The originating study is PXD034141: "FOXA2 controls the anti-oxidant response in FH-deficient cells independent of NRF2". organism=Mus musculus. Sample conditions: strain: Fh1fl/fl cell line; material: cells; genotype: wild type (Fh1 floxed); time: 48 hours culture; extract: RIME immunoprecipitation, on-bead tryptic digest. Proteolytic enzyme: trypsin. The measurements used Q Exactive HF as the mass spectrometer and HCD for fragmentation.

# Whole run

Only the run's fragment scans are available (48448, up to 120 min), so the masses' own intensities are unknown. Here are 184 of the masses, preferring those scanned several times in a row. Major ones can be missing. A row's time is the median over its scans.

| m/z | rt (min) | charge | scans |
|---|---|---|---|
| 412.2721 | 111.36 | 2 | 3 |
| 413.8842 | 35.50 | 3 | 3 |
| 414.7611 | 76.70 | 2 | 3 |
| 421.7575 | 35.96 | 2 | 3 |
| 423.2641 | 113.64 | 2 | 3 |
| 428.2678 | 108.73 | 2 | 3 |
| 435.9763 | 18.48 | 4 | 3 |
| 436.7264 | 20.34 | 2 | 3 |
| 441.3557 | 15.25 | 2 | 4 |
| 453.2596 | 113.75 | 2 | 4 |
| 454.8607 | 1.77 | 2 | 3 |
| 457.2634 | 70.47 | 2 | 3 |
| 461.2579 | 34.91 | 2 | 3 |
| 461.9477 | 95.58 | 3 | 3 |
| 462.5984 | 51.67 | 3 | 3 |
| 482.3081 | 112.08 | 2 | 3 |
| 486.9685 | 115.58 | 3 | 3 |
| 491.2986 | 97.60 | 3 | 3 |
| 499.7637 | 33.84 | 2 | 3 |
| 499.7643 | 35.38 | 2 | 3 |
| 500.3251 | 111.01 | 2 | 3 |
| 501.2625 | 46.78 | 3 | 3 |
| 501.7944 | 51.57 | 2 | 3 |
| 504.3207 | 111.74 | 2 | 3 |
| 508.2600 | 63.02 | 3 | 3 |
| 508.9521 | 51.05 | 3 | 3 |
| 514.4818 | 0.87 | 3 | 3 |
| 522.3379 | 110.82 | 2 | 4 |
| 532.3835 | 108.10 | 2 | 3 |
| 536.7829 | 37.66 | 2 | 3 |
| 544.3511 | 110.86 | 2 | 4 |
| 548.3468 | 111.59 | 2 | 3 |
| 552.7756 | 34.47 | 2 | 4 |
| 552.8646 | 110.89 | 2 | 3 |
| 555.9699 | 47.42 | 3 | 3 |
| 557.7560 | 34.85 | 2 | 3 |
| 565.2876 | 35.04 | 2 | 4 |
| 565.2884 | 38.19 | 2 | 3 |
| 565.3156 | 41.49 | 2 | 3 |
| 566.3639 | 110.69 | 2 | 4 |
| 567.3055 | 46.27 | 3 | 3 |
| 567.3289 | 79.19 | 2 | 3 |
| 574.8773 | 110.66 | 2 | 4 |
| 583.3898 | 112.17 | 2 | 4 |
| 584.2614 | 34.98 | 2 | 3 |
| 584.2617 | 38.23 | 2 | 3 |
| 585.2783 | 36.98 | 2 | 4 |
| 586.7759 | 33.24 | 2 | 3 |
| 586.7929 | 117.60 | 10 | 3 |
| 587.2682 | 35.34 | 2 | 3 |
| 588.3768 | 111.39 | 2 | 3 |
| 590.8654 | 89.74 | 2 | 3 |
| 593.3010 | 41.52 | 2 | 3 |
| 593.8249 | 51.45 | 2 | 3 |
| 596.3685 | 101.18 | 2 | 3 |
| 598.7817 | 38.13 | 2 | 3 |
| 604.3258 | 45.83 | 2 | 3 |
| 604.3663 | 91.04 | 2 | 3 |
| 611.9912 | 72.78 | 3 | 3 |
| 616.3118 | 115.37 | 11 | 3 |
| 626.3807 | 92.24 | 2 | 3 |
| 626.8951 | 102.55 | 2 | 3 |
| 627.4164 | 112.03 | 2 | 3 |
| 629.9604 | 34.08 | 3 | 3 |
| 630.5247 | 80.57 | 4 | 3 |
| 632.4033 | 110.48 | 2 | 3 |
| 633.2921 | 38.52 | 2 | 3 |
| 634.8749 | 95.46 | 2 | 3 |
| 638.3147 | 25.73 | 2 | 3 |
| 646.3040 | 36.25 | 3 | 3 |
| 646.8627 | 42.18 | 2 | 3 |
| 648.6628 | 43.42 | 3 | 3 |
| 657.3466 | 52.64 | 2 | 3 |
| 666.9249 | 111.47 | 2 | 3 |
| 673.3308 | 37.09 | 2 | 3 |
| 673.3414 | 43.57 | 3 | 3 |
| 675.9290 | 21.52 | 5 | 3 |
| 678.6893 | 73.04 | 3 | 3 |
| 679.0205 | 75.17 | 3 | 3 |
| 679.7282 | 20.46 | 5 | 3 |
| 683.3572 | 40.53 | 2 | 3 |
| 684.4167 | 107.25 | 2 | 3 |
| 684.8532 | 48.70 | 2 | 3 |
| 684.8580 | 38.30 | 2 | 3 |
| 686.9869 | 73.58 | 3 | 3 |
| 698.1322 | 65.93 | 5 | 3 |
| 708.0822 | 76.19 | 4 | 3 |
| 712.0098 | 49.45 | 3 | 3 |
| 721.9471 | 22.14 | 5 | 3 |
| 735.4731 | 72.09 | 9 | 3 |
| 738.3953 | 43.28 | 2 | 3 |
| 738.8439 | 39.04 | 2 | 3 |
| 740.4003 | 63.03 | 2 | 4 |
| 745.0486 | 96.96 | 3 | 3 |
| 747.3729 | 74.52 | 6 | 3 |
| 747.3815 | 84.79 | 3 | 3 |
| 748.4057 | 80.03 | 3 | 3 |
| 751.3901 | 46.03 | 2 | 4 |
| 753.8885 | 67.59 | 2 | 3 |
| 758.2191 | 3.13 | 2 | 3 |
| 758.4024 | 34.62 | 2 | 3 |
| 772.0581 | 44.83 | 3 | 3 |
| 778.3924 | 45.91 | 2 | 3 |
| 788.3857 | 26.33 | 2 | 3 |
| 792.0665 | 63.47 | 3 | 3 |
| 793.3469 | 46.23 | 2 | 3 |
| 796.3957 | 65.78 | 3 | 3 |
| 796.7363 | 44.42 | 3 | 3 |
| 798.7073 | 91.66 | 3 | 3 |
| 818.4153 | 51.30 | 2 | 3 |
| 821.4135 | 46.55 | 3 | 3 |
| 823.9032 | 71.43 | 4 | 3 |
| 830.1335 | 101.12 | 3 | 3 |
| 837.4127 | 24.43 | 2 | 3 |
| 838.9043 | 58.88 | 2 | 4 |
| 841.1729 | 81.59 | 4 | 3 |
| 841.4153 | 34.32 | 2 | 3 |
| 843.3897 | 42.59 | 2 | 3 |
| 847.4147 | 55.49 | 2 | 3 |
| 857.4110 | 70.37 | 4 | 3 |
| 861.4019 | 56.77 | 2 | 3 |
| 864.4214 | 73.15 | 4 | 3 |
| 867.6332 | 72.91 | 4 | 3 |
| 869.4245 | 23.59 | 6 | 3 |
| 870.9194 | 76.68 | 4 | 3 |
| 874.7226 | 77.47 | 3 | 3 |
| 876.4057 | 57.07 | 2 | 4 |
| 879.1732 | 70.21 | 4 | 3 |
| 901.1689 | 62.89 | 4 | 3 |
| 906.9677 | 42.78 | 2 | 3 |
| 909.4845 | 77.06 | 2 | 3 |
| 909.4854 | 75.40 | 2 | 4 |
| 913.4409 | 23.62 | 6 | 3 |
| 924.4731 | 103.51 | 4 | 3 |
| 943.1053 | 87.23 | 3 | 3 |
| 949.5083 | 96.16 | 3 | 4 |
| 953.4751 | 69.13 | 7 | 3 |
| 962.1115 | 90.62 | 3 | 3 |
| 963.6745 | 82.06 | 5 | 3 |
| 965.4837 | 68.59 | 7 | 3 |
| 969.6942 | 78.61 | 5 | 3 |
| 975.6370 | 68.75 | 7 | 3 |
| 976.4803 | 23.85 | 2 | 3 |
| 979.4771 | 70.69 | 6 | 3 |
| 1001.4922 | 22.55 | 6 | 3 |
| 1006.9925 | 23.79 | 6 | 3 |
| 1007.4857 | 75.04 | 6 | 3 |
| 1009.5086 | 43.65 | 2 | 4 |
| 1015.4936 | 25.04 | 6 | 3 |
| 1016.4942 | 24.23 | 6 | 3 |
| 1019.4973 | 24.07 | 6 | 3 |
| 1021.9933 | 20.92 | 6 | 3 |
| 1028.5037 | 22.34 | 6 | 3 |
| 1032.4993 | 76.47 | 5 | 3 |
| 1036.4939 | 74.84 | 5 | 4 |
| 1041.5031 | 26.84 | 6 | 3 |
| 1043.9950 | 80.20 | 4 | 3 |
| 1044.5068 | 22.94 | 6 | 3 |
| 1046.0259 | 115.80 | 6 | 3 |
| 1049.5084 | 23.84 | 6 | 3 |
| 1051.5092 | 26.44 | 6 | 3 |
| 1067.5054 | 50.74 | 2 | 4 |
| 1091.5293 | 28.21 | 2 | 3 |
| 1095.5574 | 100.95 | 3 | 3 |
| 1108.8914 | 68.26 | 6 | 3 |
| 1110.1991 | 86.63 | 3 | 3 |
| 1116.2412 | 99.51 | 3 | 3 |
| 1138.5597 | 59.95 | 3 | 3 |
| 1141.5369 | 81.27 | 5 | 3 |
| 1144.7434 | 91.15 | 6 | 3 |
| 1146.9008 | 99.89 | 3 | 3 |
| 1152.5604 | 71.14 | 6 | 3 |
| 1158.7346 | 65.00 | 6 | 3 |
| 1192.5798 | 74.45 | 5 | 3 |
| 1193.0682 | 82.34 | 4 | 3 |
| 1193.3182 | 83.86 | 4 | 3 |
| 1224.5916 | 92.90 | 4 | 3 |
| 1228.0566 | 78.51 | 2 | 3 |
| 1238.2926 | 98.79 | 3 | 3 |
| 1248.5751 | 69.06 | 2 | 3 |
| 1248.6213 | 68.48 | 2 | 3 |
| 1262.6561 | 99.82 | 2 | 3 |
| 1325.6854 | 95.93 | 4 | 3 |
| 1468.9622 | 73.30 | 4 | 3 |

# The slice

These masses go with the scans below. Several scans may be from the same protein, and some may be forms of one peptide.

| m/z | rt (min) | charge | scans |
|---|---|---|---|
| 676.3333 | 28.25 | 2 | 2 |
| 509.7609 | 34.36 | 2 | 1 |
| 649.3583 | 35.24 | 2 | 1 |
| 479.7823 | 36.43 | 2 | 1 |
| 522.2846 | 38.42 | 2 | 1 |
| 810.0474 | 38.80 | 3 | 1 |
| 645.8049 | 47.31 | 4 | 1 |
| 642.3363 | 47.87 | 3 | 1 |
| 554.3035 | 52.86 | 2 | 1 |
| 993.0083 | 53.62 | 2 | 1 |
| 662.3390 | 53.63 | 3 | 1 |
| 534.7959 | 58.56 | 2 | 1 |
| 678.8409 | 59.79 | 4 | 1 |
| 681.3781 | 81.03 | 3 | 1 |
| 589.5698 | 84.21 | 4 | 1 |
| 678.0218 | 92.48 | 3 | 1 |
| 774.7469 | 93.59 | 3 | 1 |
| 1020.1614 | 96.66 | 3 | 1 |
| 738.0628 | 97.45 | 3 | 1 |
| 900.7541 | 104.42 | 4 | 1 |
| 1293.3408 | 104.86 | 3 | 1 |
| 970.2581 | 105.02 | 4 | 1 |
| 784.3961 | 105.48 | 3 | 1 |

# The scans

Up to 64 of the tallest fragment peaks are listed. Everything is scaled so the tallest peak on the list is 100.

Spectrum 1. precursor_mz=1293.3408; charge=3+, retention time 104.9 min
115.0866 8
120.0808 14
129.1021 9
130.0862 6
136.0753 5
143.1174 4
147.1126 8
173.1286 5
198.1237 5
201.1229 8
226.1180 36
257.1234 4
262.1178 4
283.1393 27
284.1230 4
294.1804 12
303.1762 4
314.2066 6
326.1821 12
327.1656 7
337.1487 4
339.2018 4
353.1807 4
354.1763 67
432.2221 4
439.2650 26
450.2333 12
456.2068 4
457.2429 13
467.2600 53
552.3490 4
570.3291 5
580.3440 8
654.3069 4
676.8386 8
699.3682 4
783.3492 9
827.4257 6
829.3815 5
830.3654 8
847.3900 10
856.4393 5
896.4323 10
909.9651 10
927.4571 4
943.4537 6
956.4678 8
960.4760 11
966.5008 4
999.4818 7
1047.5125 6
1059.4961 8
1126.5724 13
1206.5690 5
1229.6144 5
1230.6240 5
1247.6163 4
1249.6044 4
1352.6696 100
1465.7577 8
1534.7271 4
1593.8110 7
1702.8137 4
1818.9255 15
Candidate peptides:
- GIFNSN[Deamidated]GGVLSSIETGVSIIIPQGAIPEGIEQEIYFK (confidence 0.90)
Protein: Tight junction protein 1 (Tjp1, P39447)
Labelled peaks:
120.0808	imm F
129.1021	y1-H2O
130.0862	y1-NH3
136.0753	imm Y
143.1174	a2
147.1126	y1
173.1286	internal-LS-CO
198.1237	internal-PQ-CO
201.1229	internal-LS
226.1180	internal-PQ
257.1234	internal-QGA
262.1178	internal-FN
283.1393	internal-PQG
284.1230	internal-PEG
294.1804	y2
314.2066	internal-SII
339.2018	internal-IPQ
354.1763	internal-PQGA
432.2221	b4
457.2429	y3
467.2600	internal-PQGAI
570.3291	y4
654.3069	internal-PEGIEQ
676.8386	y11^2
699.3682	y5
827.4257	y6
829.3815	b9-H2O
830.3654	b9-NH3
847.3900	b9
909.9651	y16^2
943.4537	b10-NH3
956.4678	y7
960.4760	b10
966.5008	y17^2
1047.5125	b11
1126.5724	y9
1229.6144	b13-H2O
1230.6240	b13-H2O+i
1247.6163	b13
1352.6696	y11
1465.7577	y12
1534.7271	b16
1593.8110	y14
1702.8137	b18-H2O
1818.9255	y16

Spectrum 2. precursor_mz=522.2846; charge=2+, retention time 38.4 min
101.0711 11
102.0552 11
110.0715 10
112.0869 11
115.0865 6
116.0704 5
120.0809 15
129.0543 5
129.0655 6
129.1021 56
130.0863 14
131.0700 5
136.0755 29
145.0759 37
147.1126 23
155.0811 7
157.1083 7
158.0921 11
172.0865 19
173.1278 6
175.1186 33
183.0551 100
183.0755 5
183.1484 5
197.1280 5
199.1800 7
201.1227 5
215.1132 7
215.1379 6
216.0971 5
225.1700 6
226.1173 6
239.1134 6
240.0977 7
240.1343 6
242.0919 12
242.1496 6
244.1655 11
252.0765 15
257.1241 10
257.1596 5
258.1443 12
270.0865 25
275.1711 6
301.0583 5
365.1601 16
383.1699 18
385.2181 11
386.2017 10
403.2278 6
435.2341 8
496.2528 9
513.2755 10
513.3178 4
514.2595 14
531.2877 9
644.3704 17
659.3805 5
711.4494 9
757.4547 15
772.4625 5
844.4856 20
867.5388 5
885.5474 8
Candidate peptides:
- QQQKQQQK (confidence 0.99)
Protein: RRM domain-containing protein (Alyreffm10, B9EJS2)
Labelled peaks:
101.0711	a1
129.1021	y1-H2O
130.0863	y1-NH3
147.1126	y1
239.1134	b2-H2O
240.0977	b2-NH3
257.1241	b2
257.1596	y2-H2O
258.1443	y2-NH3
275.1711	y2
385.2181	y3-H2O
386.2017	y3-NH3
403.2278	y3
496.2528	b4-NH3
513.2755	b4
514.2595	y4-NH3
531.2877	y4
659.3805	y5
Further peaks fit a co-eluting peptide: RLITGLGVGR (2+), giving y1 175.1186, b7 711.4494, y8 772.4625, b9 867.5388, y9 885.5474

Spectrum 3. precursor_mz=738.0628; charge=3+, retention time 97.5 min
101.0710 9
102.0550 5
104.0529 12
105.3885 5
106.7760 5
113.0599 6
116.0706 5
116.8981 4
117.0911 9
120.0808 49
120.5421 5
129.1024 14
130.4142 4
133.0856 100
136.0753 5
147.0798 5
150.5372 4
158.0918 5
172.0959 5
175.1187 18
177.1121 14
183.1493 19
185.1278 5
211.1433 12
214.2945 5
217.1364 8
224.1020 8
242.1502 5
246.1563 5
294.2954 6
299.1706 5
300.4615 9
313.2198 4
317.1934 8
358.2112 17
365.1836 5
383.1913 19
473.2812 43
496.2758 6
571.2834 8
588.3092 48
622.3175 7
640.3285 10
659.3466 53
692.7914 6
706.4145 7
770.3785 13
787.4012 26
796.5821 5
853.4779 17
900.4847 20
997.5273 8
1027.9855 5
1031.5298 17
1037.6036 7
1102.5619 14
Candidate peptides:
- GSPLGDIPIFIAMIQAN[Deamidated]GVAAR (confidence 0.99)
Protein: InaD-like protein (Patj, Q63ZW7)
Labelled peaks:
101.0710	imm Q
104.0529	imm M
120.0808	imm F
158.0918	y1-NH3
175.1187	y1
183.1493	internal-PL-CO
185.1278	internal-IA
211.1433	internal-PL
224.1020	b3-H2O
242.1502	internal-IQ
246.1563	y2
299.1706	internal-GVAA
317.1934	y3
358.2112	internal-PIF
383.1913	internal-PLGD
473.2812	y5
496.2758	internal-PLGDI
571.2834	y6-NH3
588.3092	y6
622.3175	b7-H2O
640.3285	b7
659.3466	y7
770.3785	y8-NH3
787.4012	y8
900.4847	y9
997.5273	b10
1031.5298	y10
1102.5619	y11

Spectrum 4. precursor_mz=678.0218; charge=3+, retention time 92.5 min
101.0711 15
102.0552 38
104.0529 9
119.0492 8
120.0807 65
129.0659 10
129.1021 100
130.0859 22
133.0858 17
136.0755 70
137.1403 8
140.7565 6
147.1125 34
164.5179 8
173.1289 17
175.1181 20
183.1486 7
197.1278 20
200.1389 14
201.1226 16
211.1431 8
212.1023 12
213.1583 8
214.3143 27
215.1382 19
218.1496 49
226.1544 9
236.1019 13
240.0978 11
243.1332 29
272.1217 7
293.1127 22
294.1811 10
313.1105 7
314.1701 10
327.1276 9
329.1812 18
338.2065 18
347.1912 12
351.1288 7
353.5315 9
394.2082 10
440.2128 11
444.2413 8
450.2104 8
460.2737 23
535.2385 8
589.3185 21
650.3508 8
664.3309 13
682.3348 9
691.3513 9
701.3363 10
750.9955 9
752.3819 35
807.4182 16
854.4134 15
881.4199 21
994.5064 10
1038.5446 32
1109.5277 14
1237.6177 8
Candidate peptides:
- [Gln->pyro-Glu]-QLLEQSLKDLEYELEAK (confidence 0.99)
Protein: Cingulin-like protein 1 (Cgnl1, Q6AW69)
Labelled peaks:
101.0711	imm Q
102.0552	imm E
129.1021	y1-H2O
130.0859	y1-NH3
136.0755	imm Y
147.1125	y1
197.1278	a2
200.1389	y2-H2O
201.1226	y2-NH3
218.1496	y2
314.1701	internal-LEA
329.1812	y3-H2O
338.2065	b3
347.1912	y3
444.2413	internal-SLKD
460.2737	y4
535.2385	internal-LEYE
589.3185	y5
664.3309	b6-H2O
682.3348	b6
752.3819	y6
881.4199	y7
994.5064	y8
1038.5446	b9
1109.5277	y9
1237.6177	y10

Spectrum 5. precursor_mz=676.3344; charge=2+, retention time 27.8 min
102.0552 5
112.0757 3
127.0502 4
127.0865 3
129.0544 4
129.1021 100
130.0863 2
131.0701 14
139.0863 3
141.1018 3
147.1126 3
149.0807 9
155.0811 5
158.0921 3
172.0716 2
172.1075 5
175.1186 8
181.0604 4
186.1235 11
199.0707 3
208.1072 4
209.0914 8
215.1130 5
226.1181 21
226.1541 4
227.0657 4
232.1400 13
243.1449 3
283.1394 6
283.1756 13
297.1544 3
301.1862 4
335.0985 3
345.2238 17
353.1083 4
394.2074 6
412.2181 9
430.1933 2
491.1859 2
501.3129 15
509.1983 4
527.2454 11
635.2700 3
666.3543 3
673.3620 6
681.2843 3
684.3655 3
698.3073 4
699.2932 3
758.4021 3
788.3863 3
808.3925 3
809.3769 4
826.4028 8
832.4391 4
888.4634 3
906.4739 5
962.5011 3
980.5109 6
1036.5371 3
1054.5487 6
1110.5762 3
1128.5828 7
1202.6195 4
Candidate peptides: unidentified

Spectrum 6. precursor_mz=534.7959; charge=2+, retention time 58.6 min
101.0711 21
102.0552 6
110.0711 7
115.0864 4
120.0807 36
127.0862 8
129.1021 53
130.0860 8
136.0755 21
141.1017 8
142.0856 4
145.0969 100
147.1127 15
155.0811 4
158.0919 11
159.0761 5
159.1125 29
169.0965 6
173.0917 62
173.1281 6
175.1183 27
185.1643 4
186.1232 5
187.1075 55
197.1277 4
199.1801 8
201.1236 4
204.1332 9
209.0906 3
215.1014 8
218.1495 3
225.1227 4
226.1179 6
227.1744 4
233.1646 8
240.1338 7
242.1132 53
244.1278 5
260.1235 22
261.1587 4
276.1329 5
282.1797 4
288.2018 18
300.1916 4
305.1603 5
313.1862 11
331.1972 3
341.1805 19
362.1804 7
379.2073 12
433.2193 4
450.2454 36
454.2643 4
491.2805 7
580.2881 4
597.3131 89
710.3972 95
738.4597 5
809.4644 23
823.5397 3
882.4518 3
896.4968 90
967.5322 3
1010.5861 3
Candidate peptides:
- TASVLFAGFR (confidence 0.99)
Protein: WD repeat domain 36 (Wdr36, Q3TAQ9)
Labelled peaks:
120.0807	imm F
145.0969	a2
155.0811	b2-H2O
158.0919	y1-NH3
159.0761	internal-AS
159.1125	internal-SV-CO
169.0965	internal-SV-H2O
173.0917	b2
175.1183	y1
187.1075	internal-SV
233.1646	internal-LF-CO
242.1132	b3-H2O
260.1235	b3
261.1587	internal-LF
276.1329	internal-FAG
282.1797	internal-SVL-H2O
300.1916	internal-SVL
305.1603	y2-NH3
341.1805	b4-H2O
362.1804	y3-NH3
379.2073	y3
433.2193	y4-NH3
450.2454	y4
454.2643	b5-H2O
580.2881	y5-NH3
597.3131	y5
710.3972	y6
809.4644	y7
896.4968	y8
967.5322	y9

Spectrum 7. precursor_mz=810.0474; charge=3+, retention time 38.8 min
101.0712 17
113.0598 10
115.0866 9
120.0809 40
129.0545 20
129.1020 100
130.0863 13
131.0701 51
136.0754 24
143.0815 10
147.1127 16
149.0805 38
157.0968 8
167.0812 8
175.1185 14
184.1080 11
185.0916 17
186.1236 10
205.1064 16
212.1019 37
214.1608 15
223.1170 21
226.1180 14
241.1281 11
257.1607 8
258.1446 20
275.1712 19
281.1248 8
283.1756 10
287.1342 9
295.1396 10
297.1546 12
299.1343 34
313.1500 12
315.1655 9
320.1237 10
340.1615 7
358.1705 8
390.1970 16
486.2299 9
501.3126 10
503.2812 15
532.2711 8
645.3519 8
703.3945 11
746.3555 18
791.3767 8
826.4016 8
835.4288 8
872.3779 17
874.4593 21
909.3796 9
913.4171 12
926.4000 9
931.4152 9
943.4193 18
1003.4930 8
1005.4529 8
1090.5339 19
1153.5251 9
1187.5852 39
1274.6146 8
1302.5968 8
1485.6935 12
Candidate peptides:
- AAGSAQGSNQAPNSPSEGNSLLDQK (confidence 0.99)
Protein: Cingulin-like protein 1 (Cgnl1, Q6AW69)
Labelled peaks:
101.0712	imm Q
115.0866	a2
129.1020	y1-H2O
130.0863	y1-NH3
143.0815	b2
147.1127	y1
257.1607	y2-H2O
258.1446	y2-NH3
275.1712	y2
281.1248	internal-PNS-H2O
287.1342	b4
297.1546	internal-QAP
299.1343	internal-PNS
315.1655	internal-NSL
340.1615	b5-H2O
358.1705	b5
390.1970	y3
486.2299	b6
503.2812	y4
703.3945	y6
872.3779	b10
874.4593	y8
926.4000	b11-NH3
943.4193	b11
1003.4930	y9
1090.5339	y10
1187.5852	y11
1274.6146	y12
1485.6935	y14

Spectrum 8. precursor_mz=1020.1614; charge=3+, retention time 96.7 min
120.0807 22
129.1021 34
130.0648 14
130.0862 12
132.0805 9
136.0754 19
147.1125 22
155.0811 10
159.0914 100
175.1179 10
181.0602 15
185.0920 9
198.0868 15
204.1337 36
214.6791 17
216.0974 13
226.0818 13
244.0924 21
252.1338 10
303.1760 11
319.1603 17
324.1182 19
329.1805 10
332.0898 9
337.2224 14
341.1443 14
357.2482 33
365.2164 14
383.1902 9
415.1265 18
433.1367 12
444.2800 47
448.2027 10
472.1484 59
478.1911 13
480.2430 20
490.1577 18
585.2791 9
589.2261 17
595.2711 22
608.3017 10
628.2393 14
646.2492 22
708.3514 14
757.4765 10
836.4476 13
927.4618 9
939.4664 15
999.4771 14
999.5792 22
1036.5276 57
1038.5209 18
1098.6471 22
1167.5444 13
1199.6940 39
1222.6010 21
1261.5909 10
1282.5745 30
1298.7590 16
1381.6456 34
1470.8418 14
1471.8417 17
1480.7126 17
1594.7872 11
Candidate peptides:
- QDPPGIDLTNVEWLVVDESDKLFEDGK (confidence 0.99)
Protein: Probable ATP-dependent RNA helicase DDX52 (Ddx52, Q8K301)
Labelled peaks:
120.0807	imm F
129.1021	y1-H2O
130.0862	y1-NH3
147.1125	y1
159.0914	imm W
204.1337	y2
216.0974	a2
226.0818	b2-H2O
244.0924	b2
252.1338	internal-PPG
319.1603	y3
324.1182	b3-NH3
329.1805	internal-LTN
341.1443	b3
365.2164	internal-PPGI
383.1902	internal-PGID
448.2027	y4
478.1911	b5-NH3
480.2430	internal-PPGID
595.2711	y5
608.3017	b6
708.3514	y6
836.4476	y7
1167.5444	y10
1261.5909	b12-H2O
1282.5745	y11
1381.6456	y12
1480.7126	y13

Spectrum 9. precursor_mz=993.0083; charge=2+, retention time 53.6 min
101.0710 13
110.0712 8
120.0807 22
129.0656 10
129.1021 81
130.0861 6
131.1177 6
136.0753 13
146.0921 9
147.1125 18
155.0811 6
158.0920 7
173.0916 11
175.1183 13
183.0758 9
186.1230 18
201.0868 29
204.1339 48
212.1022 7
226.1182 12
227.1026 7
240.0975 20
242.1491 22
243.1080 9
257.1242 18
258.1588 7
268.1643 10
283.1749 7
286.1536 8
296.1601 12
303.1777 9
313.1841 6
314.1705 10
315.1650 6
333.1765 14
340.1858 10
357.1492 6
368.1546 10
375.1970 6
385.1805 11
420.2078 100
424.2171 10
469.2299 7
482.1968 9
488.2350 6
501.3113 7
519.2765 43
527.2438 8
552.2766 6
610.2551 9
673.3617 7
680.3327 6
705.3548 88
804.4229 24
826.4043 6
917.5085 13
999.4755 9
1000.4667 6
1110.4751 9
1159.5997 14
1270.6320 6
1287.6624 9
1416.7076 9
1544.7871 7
Candidate peptides:
- EAIQQQQNQLVWVSEGK (confidence 0.99)
Protein: Tight junction protein 1 (Tjp1, P39447)
Labelled peaks:
101.0710	imm Q
129.1021	y1-H2O
130.0861	y1-NH3
147.1125	y1
173.0916	a2
183.0758	b2-H2O
186.1230	y2-H2O
201.0868	b2
204.1339	y2
242.1491	internal-IQ
243.1080	internal-QN
257.1242	internal-QQ
258.1588	internal-VW-CO
286.1536	internal-VW
296.1601	b3-H2O
313.1841	internal-AIQ
314.1705	b3
315.1650	y3-H2O
333.1765	y3
385.1805	internal-QQQ
420.2078	y4
424.2171	b4-H2O
519.2765	y5
552.2766	b5-H2O
680.3327	b6-H2O
705.3548	y6
804.4229	y7
826.4043	b7
917.5085	y8
1159.5997	y10
1270.6320	y11-NH3
1287.6624	y11

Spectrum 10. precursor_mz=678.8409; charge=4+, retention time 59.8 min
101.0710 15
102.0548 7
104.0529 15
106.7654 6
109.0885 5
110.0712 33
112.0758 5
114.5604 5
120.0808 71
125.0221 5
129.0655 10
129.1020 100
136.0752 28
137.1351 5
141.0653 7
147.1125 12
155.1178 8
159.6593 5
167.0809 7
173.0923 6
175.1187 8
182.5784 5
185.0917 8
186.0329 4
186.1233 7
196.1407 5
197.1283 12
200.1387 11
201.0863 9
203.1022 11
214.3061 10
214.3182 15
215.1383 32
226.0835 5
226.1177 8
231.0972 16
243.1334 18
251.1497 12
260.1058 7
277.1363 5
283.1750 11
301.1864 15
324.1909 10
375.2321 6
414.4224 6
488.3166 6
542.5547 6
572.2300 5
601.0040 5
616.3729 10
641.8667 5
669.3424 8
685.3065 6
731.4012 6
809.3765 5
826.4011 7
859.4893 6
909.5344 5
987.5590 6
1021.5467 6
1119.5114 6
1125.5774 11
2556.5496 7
Candidate peptides:
- ELVMQVDDEHLSLTDQKDQLSLR (confidence 0.90)
Protein: Cingulin-like protein 1 (Cgnl1, Q6AW69)
Labelled peaks:
101.0710	imm Q
102.0548	a1
104.0529	imm M
110.0712	imm H
175.1187	y1
215.1383	a2
243.1334	b2
324.1909	b3-H2O
375.2321	y3
488.3166	y4
616.3729	y5
731.4012	y6
859.4893	y7
987.5590	y8

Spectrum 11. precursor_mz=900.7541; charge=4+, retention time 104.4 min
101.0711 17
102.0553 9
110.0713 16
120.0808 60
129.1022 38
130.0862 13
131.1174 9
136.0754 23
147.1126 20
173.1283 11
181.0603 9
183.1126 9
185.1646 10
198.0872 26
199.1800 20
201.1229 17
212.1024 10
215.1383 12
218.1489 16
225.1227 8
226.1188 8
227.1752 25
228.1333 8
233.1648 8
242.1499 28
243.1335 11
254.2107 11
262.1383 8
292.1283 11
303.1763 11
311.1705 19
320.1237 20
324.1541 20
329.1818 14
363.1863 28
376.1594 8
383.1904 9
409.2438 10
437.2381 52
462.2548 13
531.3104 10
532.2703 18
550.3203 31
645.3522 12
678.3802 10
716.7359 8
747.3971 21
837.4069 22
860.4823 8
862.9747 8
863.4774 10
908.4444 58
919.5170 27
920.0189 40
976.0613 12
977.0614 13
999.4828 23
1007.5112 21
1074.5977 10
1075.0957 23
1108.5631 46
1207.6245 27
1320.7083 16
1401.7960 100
Candidate peptides:
- ILLFAAQASHHLVPPEIIQSLLVTVANNFVTDK via the M+1 peak (confidence 0.85)
Protein: Protein SDA1 homolog (Sdad1, Q80UZ2)
Labelled peaks:
101.0711	imm Q
102.0553	imm E
110.0713	imm H
120.0808	imm F
129.1022	y1-H2O
130.0862	y1-NH3
147.1126	y1
173.1283	internal-SL-CO
183.1126	internal-SL-H2O
199.1800	a2
201.1229	internal-SL
215.1383	internal-EI-CO
225.1227	internal-EI-H2O
227.1752	b2
242.1499	internal-IQ
243.1335	internal-EI
262.1383	y2
311.1705	internal-IQS-H2O
324.1541	internal-PPE
329.1818	internal-IQS
363.1863	y3
376.1594	internal-NNF
437.2381	internal-PPEI
462.2548	y4
550.3203	internal-PPEII
678.3802	internal-PPEIIQ
837.4069	y7
862.9747	b16^2
863.4774	b16^2+i
908.4444	y8
919.5170	b17^2
920.0189	b17^2+i
976.0613	b18^2
1007.5112	y9
1074.5977	b20-H2O^2
1075.0957	b20-NH3^2
1108.5631	y10
1207.6245	y11
1320.7083	y12
1401.7960	b13

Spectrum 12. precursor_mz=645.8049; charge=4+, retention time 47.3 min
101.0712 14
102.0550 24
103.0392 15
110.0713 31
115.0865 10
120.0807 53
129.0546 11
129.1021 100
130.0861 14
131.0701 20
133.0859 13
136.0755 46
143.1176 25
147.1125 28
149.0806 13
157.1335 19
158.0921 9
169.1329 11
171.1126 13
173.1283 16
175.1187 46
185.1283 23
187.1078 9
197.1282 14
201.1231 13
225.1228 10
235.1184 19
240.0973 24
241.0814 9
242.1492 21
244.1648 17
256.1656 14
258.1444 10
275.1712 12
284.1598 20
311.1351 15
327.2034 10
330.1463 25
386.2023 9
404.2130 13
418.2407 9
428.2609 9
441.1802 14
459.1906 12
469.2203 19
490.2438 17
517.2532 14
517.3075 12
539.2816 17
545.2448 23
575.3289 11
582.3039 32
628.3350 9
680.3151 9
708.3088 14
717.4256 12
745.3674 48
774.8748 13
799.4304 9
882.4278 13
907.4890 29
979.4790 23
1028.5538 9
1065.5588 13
Candidate peptides:
- AVPVSPSAVEEDEDEDGHTVVATAR (confidence 0.60)
Protein: Tight junction protein 1 (Tjp1, P39447), if the peptide is right
Labelled peaks:
102.0550	imm E
110.0713	imm H
143.1176	a2
158.0921	y1-NH3
171.1126	b2
175.1187	y1
418.2407	y4
517.3075	y5
717.4256	y7

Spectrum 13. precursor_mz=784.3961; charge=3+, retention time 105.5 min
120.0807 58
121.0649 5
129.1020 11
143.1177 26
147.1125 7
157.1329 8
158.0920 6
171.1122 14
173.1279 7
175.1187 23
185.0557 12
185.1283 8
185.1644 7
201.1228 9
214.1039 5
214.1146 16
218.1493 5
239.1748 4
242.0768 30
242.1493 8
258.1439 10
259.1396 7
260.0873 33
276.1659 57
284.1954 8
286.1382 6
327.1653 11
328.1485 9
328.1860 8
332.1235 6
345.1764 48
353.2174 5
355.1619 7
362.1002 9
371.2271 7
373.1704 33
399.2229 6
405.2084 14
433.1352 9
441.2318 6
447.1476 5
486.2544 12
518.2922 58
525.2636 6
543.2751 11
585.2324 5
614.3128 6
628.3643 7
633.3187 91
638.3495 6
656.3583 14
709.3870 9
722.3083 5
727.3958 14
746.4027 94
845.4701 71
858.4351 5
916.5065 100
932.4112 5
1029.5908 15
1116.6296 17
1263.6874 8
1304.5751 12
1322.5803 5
Candidate peptides:
- DSGILGLAMDDFSIAVLDIETR (confidence 0.99)
Protein: WD repeat domain 36 (Wdr36, Q3TAQ9)
Labelled peaks:
120.0807	imm F
143.1177	internal-GI-CO
157.1329	internal-LA-CO
158.0920	y1-NH3
171.1122	internal-GI
173.1279	internal-SI-CO
175.1187	y1
185.0557	b2-H2O
185.1283	internal-LA
201.1228	internal-SI
242.0768	b3-H2O
242.1493	internal-GLA
258.1439	internal-SGI
259.1396	y2-NH3
260.0873	b3
276.1659	y2
284.1954	internal-GIL
328.1860	internal-VLD
345.1764	a4
355.1619	b4-H2O
362.1002	internal-MDD
371.2271	internal-SGIL
373.1704	b4
399.2229	internal-AVLD
405.2084	y3
433.1352	internal-AMDD
486.2544	b5
518.2922	y4
525.2636	b6-H2O
543.2751	b6
628.3643	a7
633.3187	y5
638.3495	b7-H2O
656.3583	b7
709.3870	b8-H2O
727.3958	b8
746.4027	y6
845.4701	y7
858.4351	b9
916.5065	y8
1029.5908	y9
1116.6296	y10
1263.6874	y11
1304.5751	b13-H2O
1322.5803	b13

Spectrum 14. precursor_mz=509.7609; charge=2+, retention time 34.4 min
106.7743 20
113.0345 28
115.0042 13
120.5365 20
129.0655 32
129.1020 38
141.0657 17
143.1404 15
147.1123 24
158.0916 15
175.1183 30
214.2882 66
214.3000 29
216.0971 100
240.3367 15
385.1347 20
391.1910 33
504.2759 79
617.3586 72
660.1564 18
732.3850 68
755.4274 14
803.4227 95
Candidate peptides:
- TNADLLSER (confidence 0.99)
Protein: Cingulin-like protein 1 (Cgnl1, Q6AW69)
Labelled peaks:
158.0916	y1-NH3
175.1183	y1
216.0971	b2
385.1347	b4-NH3
391.1910	y3
504.2759	y4
617.3586	y5
732.3850	y6
803.4227	y7

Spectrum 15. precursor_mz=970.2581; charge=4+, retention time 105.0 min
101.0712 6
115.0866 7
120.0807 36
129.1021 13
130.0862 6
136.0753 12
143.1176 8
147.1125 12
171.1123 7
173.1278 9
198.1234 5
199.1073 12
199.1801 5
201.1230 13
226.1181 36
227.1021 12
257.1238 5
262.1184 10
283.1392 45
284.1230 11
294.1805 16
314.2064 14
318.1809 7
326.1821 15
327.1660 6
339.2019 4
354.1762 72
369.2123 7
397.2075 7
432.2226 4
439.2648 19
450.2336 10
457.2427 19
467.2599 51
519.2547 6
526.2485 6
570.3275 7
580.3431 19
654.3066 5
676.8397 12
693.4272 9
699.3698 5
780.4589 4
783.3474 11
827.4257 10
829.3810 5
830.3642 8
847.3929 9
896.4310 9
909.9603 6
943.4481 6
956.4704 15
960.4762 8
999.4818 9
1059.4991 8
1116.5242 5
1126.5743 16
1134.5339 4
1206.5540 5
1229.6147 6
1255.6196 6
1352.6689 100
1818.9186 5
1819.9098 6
Same neutral mass as scan 1, at another charge and at about the same time. Shared peaks include that scan's y5, y6, y7, y9, y11, y11^2, y16 and y16^2.
Candidate peptides:
- GIFNSN[Deamidated]GGVLSSIETGVSIIIPQGAIPEGIEQEIYFK (confidence 0.90)
Protein: Tight junction protein 1 (Tjp1, P39447)
Labelled peaks:
101.0712	imm Q
120.0807	imm F
129.1021	y1-H2O
130.0862	y1-NH3
136.0753	imm Y
143.1176	a2
147.1125	y1
171.1123	b2
173.1278	internal-LS-CO
198.1234	internal-PQ-CO
199.1073	internal-PE-CO
201.1230	internal-LS
226.1181	internal-PQ
227.1021	internal-PE
257.1238	internal-QGA
262.1184	internal-FN
283.1392	internal-PQG
284.1230	internal-PEG
294.1805	y2
314.2064	internal-SII
318.1809	b3
339.2019	internal-IPQ
354.1762	internal-PQGA
397.2075	internal-IPEG
432.2226	b4
457.2427	y3
467.2599	internal-PQGAI
519.2547	b5
526.2485	internal-PEGIE
570.3275	y4
654.3066	internal-PEGIEQ
676.8397	y11^2
699.3698	y5
827.4257	y6
829.3810	b9-H2O
830.3642	b9-NH3
847.3929	b9
909.9603	y16^2
943.4481	b10-NH3
956.4704	y7
960.4762	b10
1116.5242	b12-H2O
1126.5743	y9
1134.5339	b12
1229.6147	b13-H2O
1255.6196	y10
1352.6689	y11
1818.9186	y16
1819.9098	y16+i

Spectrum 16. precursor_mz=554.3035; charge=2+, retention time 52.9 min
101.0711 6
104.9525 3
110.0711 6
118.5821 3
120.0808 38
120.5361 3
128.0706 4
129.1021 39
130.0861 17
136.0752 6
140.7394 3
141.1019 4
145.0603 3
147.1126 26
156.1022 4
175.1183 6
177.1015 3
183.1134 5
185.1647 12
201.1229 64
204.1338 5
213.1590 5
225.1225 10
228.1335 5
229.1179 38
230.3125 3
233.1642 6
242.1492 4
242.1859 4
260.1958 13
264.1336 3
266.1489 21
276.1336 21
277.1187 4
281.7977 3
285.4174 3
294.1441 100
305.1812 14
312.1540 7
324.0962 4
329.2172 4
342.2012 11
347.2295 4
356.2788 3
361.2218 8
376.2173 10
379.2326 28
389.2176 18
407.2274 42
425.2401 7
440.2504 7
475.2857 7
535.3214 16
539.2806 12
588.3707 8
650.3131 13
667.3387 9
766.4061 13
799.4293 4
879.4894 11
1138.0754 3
Candidate peptides:
- DLLVQYATGK (confidence 0.99)
Protein: Protein SDA1 homolog (Sdad1, Q80UZ2)
Labelled peaks:
101.0711	imm Q
129.1021	y1-H2O
130.0861	y1-NH3
136.0752	imm Y
147.1126	y1
201.1229	a2
204.1338	y2
229.1179	b2
305.1812	y3
342.2012	b3
376.2173	y4
440.2504	y8^2
539.2806	y5
650.3131	y6-NH3
667.3387	y6
766.4061	y7
879.4894	y8

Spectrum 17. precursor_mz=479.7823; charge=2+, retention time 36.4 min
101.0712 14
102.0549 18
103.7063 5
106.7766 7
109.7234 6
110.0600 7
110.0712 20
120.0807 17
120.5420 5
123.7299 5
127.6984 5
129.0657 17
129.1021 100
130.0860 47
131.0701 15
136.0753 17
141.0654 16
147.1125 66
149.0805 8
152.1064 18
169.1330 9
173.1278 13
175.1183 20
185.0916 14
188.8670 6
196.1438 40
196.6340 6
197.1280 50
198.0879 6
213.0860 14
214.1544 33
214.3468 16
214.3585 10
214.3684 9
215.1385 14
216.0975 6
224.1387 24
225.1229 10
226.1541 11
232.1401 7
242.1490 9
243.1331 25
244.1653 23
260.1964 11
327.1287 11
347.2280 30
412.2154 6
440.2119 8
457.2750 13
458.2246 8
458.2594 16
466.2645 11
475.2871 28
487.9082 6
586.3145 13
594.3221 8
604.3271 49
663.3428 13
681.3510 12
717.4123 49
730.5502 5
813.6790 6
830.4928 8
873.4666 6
Candidate peptides:
- QLLEQSLK (confidence 0.99)
Protein: Cingulin-like protein 1 (Cgnl1, Q6AW69)
Labelled peaks:
101.0712	a1
102.0549	imm E
129.1021	y1-H2O
130.0860	y1-NH3
147.1125	y1
198.0879	internal-QS-H2O
214.1544	a2
215.1385	internal-LE-CO
216.0975	internal-QS
224.1387	b2-H2O
225.1229	b2-NH3
242.1490	b2
243.1331	internal-LE
260.1964	y2
347.2280	y3
457.2750	y4-H2O
458.2246	internal-LEQS
458.2594	y4-NH3
466.2645	b4-H2O
475.2871	y4
586.3145	y5-H2O
594.3221	b5-H2O
604.3271	y5
681.3510	b6-H2O
717.4123	y6
830.4928	y7

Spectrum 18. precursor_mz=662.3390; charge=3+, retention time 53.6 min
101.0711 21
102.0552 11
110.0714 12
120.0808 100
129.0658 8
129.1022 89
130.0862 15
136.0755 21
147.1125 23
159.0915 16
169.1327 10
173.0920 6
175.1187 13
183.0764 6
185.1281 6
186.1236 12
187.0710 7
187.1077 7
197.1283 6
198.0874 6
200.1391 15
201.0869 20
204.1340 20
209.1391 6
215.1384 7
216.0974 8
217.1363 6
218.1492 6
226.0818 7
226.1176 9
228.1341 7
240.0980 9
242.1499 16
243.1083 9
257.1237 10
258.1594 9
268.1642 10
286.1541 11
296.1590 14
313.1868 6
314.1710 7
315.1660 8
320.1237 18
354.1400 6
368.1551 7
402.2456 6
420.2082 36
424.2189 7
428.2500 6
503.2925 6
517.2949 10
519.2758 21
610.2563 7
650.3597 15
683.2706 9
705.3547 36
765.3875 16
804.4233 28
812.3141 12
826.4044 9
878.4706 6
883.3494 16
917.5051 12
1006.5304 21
The same neutral mass as scan 9, in a different charge state and at about the same time. Shared peaks include that scan's b7, y1, y2, y4, y5, y6, y7 and y8.
Candidate peptides:
- EAIQQQQNQLVWVSEGK (confidence 0.99)
Protein: Tight junction protein 1 (Tjp1, P39447)
Labelled peaks:
101.0711	imm Q
102.0552	a1
129.1022	y1-H2O
130.0862	y1-NH3
147.1125	y1
159.0915	imm W
173.0920	a2
183.0764	b2-H2O
186.1236	y2-H2O
187.1077	y2-NH3
201.0869	b2
204.1340	y2
296.1590	b3-H2O
313.1868	internal-AIQ
314.1710	b3
315.1660	y3-H2O
420.2082	y4
424.2189	b4-H2O
519.2758	y5
705.3547	y6
804.4233	y7
826.4044	b7
917.5051	y8
Further peaks fit a co-eluting peptide: HSSNQEEAVGALDFTLNR (3+), giving y1 175.1187, y3 402.2456, y4 503.2925, y5 650.3597, b6 683.2706, y6 765.3875, b7 812.3141, y7 878.4706, b8 883.3494, y9 1006.5304

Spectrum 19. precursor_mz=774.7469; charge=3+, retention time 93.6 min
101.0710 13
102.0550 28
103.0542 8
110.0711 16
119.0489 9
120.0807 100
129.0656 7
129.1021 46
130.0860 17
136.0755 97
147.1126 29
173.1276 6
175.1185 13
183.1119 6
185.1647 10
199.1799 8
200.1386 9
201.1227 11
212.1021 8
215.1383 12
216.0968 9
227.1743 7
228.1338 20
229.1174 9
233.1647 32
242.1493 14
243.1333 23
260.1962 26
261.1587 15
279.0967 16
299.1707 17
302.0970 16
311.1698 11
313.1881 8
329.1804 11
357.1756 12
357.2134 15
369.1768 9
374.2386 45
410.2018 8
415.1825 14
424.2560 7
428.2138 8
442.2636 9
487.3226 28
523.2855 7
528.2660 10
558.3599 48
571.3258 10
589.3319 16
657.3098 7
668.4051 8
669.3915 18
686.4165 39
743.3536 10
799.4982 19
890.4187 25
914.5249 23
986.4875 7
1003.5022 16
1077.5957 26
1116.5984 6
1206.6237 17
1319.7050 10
Candidate peptides:
- LFSAGLN[Deamidated]GEILEYDLQALNIK (confidence 0.95)
Protein: U3 small nucleolar RNA-associated protein 4 homolog (Utp4, Q8R2N2)
Labelled peaks:
101.0710	imm Q
102.0550	imm E
120.0807	imm F
129.0656	internal-AG
129.1021	y1-H2O
130.0860	y1-NH3
136.0755	imm Y
147.1126	y1
199.1799	internal-IL-CO
200.1386	internal-LN-CO
201.1227	internal-LN[Deamidated]-CO
215.1383	internal-EI-CO
216.0968	internal-SAG
227.1743	internal-IL
228.1338	internal-LN
229.1174	internal-LN[Deamidated]
233.1647	a2
242.1493	internal-LQ
243.1333	internal-EI
260.1962	y2
261.1587	b2
279.0967	internal-YD
299.1707	internal-ALN
302.0970	internal-N[Deamidated]GE
313.1881	internal-LQA
329.1804	internal-SAGL
357.1756	internal-DLQ
357.2134	y3-NH3
374.2386	y3
415.1825	internal-LN[Deamidated]GE
428.2138	internal-DLQA
487.3226	y4
558.3599	y5
571.3258	b6-H2O
589.3319	b6
669.3915	y6-NH3
686.4165	y6
799.4982	y7
890.4187	b9
914.5249	y8
986.4875	b10-NH3
1003.5022	b10
1077.5957	y9
1116.5984	b11
1206.6237	y10
1319.7050	y11

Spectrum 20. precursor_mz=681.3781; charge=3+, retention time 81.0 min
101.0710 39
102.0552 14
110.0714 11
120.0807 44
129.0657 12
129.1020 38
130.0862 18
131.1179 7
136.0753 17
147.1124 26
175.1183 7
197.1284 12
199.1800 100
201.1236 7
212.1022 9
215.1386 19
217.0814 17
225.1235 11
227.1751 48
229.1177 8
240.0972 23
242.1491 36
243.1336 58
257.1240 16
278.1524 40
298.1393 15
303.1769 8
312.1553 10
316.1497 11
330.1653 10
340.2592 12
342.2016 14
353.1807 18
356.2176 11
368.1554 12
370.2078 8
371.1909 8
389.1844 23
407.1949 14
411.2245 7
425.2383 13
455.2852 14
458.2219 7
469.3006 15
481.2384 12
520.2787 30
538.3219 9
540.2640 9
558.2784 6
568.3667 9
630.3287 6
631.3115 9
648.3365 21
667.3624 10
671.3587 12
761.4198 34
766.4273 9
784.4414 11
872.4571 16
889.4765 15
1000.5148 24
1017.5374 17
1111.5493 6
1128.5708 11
Candidate peptides:
- LILEVSELQQQLQLEMK (confidence 0.99)
Protein: Cingulin-like protein 1 (Cgnl1, Q6AW69)
Labelled peaks:
101.0710	imm Q
102.0552	imm E
129.1020	y1-H2O
130.0862	y1-NH3
147.1124	y1
199.1800	a2
201.1236	internal-EV-CO
215.1386	internal-LE-CO
217.0814	internal-SE
225.1235	internal-LE-H2O
227.1751	b2
229.1177	internal-EV
242.1491	internal-LQ
243.1336	internal-LE
257.1240	internal-QQ
278.1524	y2
298.1393	internal-EVS-H2O
312.1553	internal-SEL-H2O
316.1497	internal-EVS
330.1653	internal-SEL
340.2592	b3
342.2016	internal-LEV
353.1807	internal-ELQ-H2O
356.2176	internal-ILE
370.2078	internal-LQQ
371.1909	internal-ELQ
389.1844	y3-H2O
407.1949	y3
455.2852	internal-ILEV
458.2219	internal-SELQ
469.3006	b4
520.2787	y4
568.3667	b5
630.3287	y5-H2O
631.3115	y5-NH3
648.3365	y5
761.4198	y6
766.4273	b7-H2O
784.4414	b7
872.4571	y7-NH3
889.4765	y7
1000.5148	y8-NH3
1017.5374	y8
1128.5708	y9-NH3

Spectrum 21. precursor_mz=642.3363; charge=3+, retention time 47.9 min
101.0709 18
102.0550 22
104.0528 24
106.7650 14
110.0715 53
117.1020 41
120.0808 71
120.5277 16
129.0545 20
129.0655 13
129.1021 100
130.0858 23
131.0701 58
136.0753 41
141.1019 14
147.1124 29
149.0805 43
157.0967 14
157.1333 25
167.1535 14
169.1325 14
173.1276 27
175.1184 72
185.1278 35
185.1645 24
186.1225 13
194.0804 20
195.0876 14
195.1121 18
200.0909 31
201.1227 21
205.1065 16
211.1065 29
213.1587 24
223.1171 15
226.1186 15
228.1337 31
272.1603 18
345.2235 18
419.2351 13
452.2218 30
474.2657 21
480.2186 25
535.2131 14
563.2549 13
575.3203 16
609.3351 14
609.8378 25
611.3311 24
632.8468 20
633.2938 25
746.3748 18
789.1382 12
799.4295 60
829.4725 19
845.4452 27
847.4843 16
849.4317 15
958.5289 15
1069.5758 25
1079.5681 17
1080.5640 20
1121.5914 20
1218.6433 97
Candidate peptides:
- VQGIDGHPYIVLNNTER (confidence 0.99)
Protein: Cingulin-like protein 1 (Cgnl1, Q6AW69)
Labelled peaks:
101.0709	imm Q
102.0550	imm E
110.0715	imm H
136.0753	imm Y
175.1184	y1
211.1065	b2-NH3
228.1337	b2
633.2938	y5
746.3748	y6
845.4452	y7
849.4317	y15^2
958.5289	y8
1121.5914	y9
1218.6433	y10

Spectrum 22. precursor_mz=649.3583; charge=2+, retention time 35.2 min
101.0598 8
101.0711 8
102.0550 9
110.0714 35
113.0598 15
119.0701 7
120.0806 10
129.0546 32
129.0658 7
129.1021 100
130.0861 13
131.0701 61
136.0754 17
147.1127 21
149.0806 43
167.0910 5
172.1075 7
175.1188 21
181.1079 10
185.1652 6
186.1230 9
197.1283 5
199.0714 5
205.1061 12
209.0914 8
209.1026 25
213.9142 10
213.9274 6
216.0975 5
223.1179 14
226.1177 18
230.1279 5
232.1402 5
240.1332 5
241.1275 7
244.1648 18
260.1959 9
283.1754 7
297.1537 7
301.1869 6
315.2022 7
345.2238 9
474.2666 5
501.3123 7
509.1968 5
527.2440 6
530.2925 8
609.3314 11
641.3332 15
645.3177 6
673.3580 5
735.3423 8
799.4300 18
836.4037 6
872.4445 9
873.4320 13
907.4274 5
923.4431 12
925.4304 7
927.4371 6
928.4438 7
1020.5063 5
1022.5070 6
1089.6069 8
Candidate peptides:
- HASQETVATILK (confidence 0.90)
Protein: InaD-like protein (Patj, Q63ZW7)
Labelled peaks:
101.0711	imm Q
102.0550	imm E
110.0714	imm H
129.1021	y1-H2O
130.0861	y1-NH3
147.1127	y1
181.1079	a2
209.1026	b2
260.1959	y2
735.3423	b7-H2O
907.4274	b9-H2O
925.4304	b9
1020.5063	b10-H2O
1089.6069	y10

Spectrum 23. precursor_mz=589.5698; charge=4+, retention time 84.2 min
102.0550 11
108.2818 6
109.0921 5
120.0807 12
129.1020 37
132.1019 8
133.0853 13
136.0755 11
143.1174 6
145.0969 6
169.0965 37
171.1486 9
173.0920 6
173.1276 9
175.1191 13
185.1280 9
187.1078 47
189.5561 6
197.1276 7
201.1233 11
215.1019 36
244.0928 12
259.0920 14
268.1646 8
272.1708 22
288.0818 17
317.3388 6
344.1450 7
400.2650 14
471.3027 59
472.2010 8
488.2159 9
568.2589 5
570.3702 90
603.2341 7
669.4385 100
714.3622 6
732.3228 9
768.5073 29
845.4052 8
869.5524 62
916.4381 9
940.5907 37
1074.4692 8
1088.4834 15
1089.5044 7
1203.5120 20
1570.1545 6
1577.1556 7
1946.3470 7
Candidate peptides:
- VDGDALMKDVEEIATVVVAKPR (confidence 0.90)
Protein: Protein LLP homolog (Llph, Q9D945)
Labelled peaks:
102.0550	imm E
145.0969	internal-AT-CO
173.0920	internal-AT
173.1276	internal-TV-CO
175.1191	y1
185.1280	internal-AL
187.1078	a2
201.1233	internal-TV
215.1019	b2
244.0928	internal-GDA
259.0920	internal-EE
272.1708	y2
288.0818	internal-DGD
344.1450	internal-DVE
400.2650	y3
471.3027	y4
570.3702	y5
669.4385	y6
768.5073	y7
869.5524	y8
940.5907	y9

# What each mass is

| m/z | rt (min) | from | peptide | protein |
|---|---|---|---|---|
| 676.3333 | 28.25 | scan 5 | unknown | - |
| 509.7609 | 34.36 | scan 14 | TNADLLSER | Cgnl1 |
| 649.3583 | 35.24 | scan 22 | HASQETVATILK | Patj |
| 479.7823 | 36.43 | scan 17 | QLLEQSLK | Cgnl1 |
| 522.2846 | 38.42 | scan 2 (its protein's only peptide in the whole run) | QQQKQQQK | Alyreffm10 (rests on one peptide) |
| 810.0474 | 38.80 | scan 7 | AAGSAQGSNQAPNSPSEGNSLLDQK | Cgnl1 |
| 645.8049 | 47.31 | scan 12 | AVPVSPSAVEEDEDEDGHTVVATAR (uncertain) | Tjp1, if the peptide is right |
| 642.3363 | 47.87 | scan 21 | VQGIDGHPYIVLNNTER | Cgnl1 |
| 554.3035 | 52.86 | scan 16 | DLLVQYATGK | Sdad1 |
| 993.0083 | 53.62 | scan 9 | EAIQQQQNQLVWVSEGK | Tjp1 |
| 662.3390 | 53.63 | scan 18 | EAIQQQQNQLVWVSEGK | Tjp1 |
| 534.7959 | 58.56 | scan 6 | TASVLFAGFR | Wdr36 |
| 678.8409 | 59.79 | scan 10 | ELVMQVDDEHLSLTDQKDQLSLR | Cgnl1 |
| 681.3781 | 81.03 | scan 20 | LILEVSELQQQLQLEMK | Cgnl1 |
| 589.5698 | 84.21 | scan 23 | VDGDALMKDVEEIATVVVAKPR | Llph |
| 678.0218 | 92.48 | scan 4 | [Gln->pyro-Glu]-QLLEQSLKDLEYELEAK | Cgnl1 |
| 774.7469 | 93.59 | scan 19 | LFSAGLN[Deamidated]GEILEYDLQALNIK | Utp4 |
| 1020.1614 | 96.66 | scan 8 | QDPPGIDLTNVEWLVVDESDKLFEDGK | Ddx52 |
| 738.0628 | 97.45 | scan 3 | GSPLGDIPIFIAMIQAN[Deamidated]GVAAR | Patj |
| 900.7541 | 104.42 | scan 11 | ILLFAAQASHHLVPPEIIQSLLVTVANNFVTDK via the M+1 peak | Sdad1 |
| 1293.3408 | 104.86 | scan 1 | GIFNSN[Deamidated]GGVLSSIETGVSIIIPQGAIPEGIEQEIYFK | Tjp1 |
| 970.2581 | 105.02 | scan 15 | GIFNSN[Deamidated]GGVLSSIETGVSIIIPQGAIPEGIEQEIYFK | Tjp1 |
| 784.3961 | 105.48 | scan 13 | DSGILGLAMDDFSIAVLDIETR | Wdr36 |

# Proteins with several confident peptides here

- Scans 1, 9, 15 and 18: 2 peptides of Tight junction protein 1 (Tjp1, P39447). These scans cover residues 788-804 and 1635-1671 of its 1745 residues. Scan 12 may belong here too.
- Scans 3 and 22: 2 peptides of InaD-like protein (Patj, Q63ZW7). These scans cover residues 1625-1636 and 1729-1750 of its 1834 residues.
- Scans 4, 7, 10, 14, 17, 20 and 21: 7 peptides of Cingulin-like protein 1 (Cgnl1, Q6AW69). These scans cover residues 46-62, 588-612, 615-631, 1032-1048, 1078-1086 and 1181-1203 of its 1297 residues.
- Scans 6 and 13: 2 peptides of WD repeat domain 36 (Wdr36, Q3TAQ9). These scans cover residues 12-21 and 539-560 of its 899 residues.
- Scans 11 and 16: 2 peptides of Protein SDA1 homolog (Sdad1, Q80UZ2). These scans cover residues 245-254 and 353-385 of its 687 residues.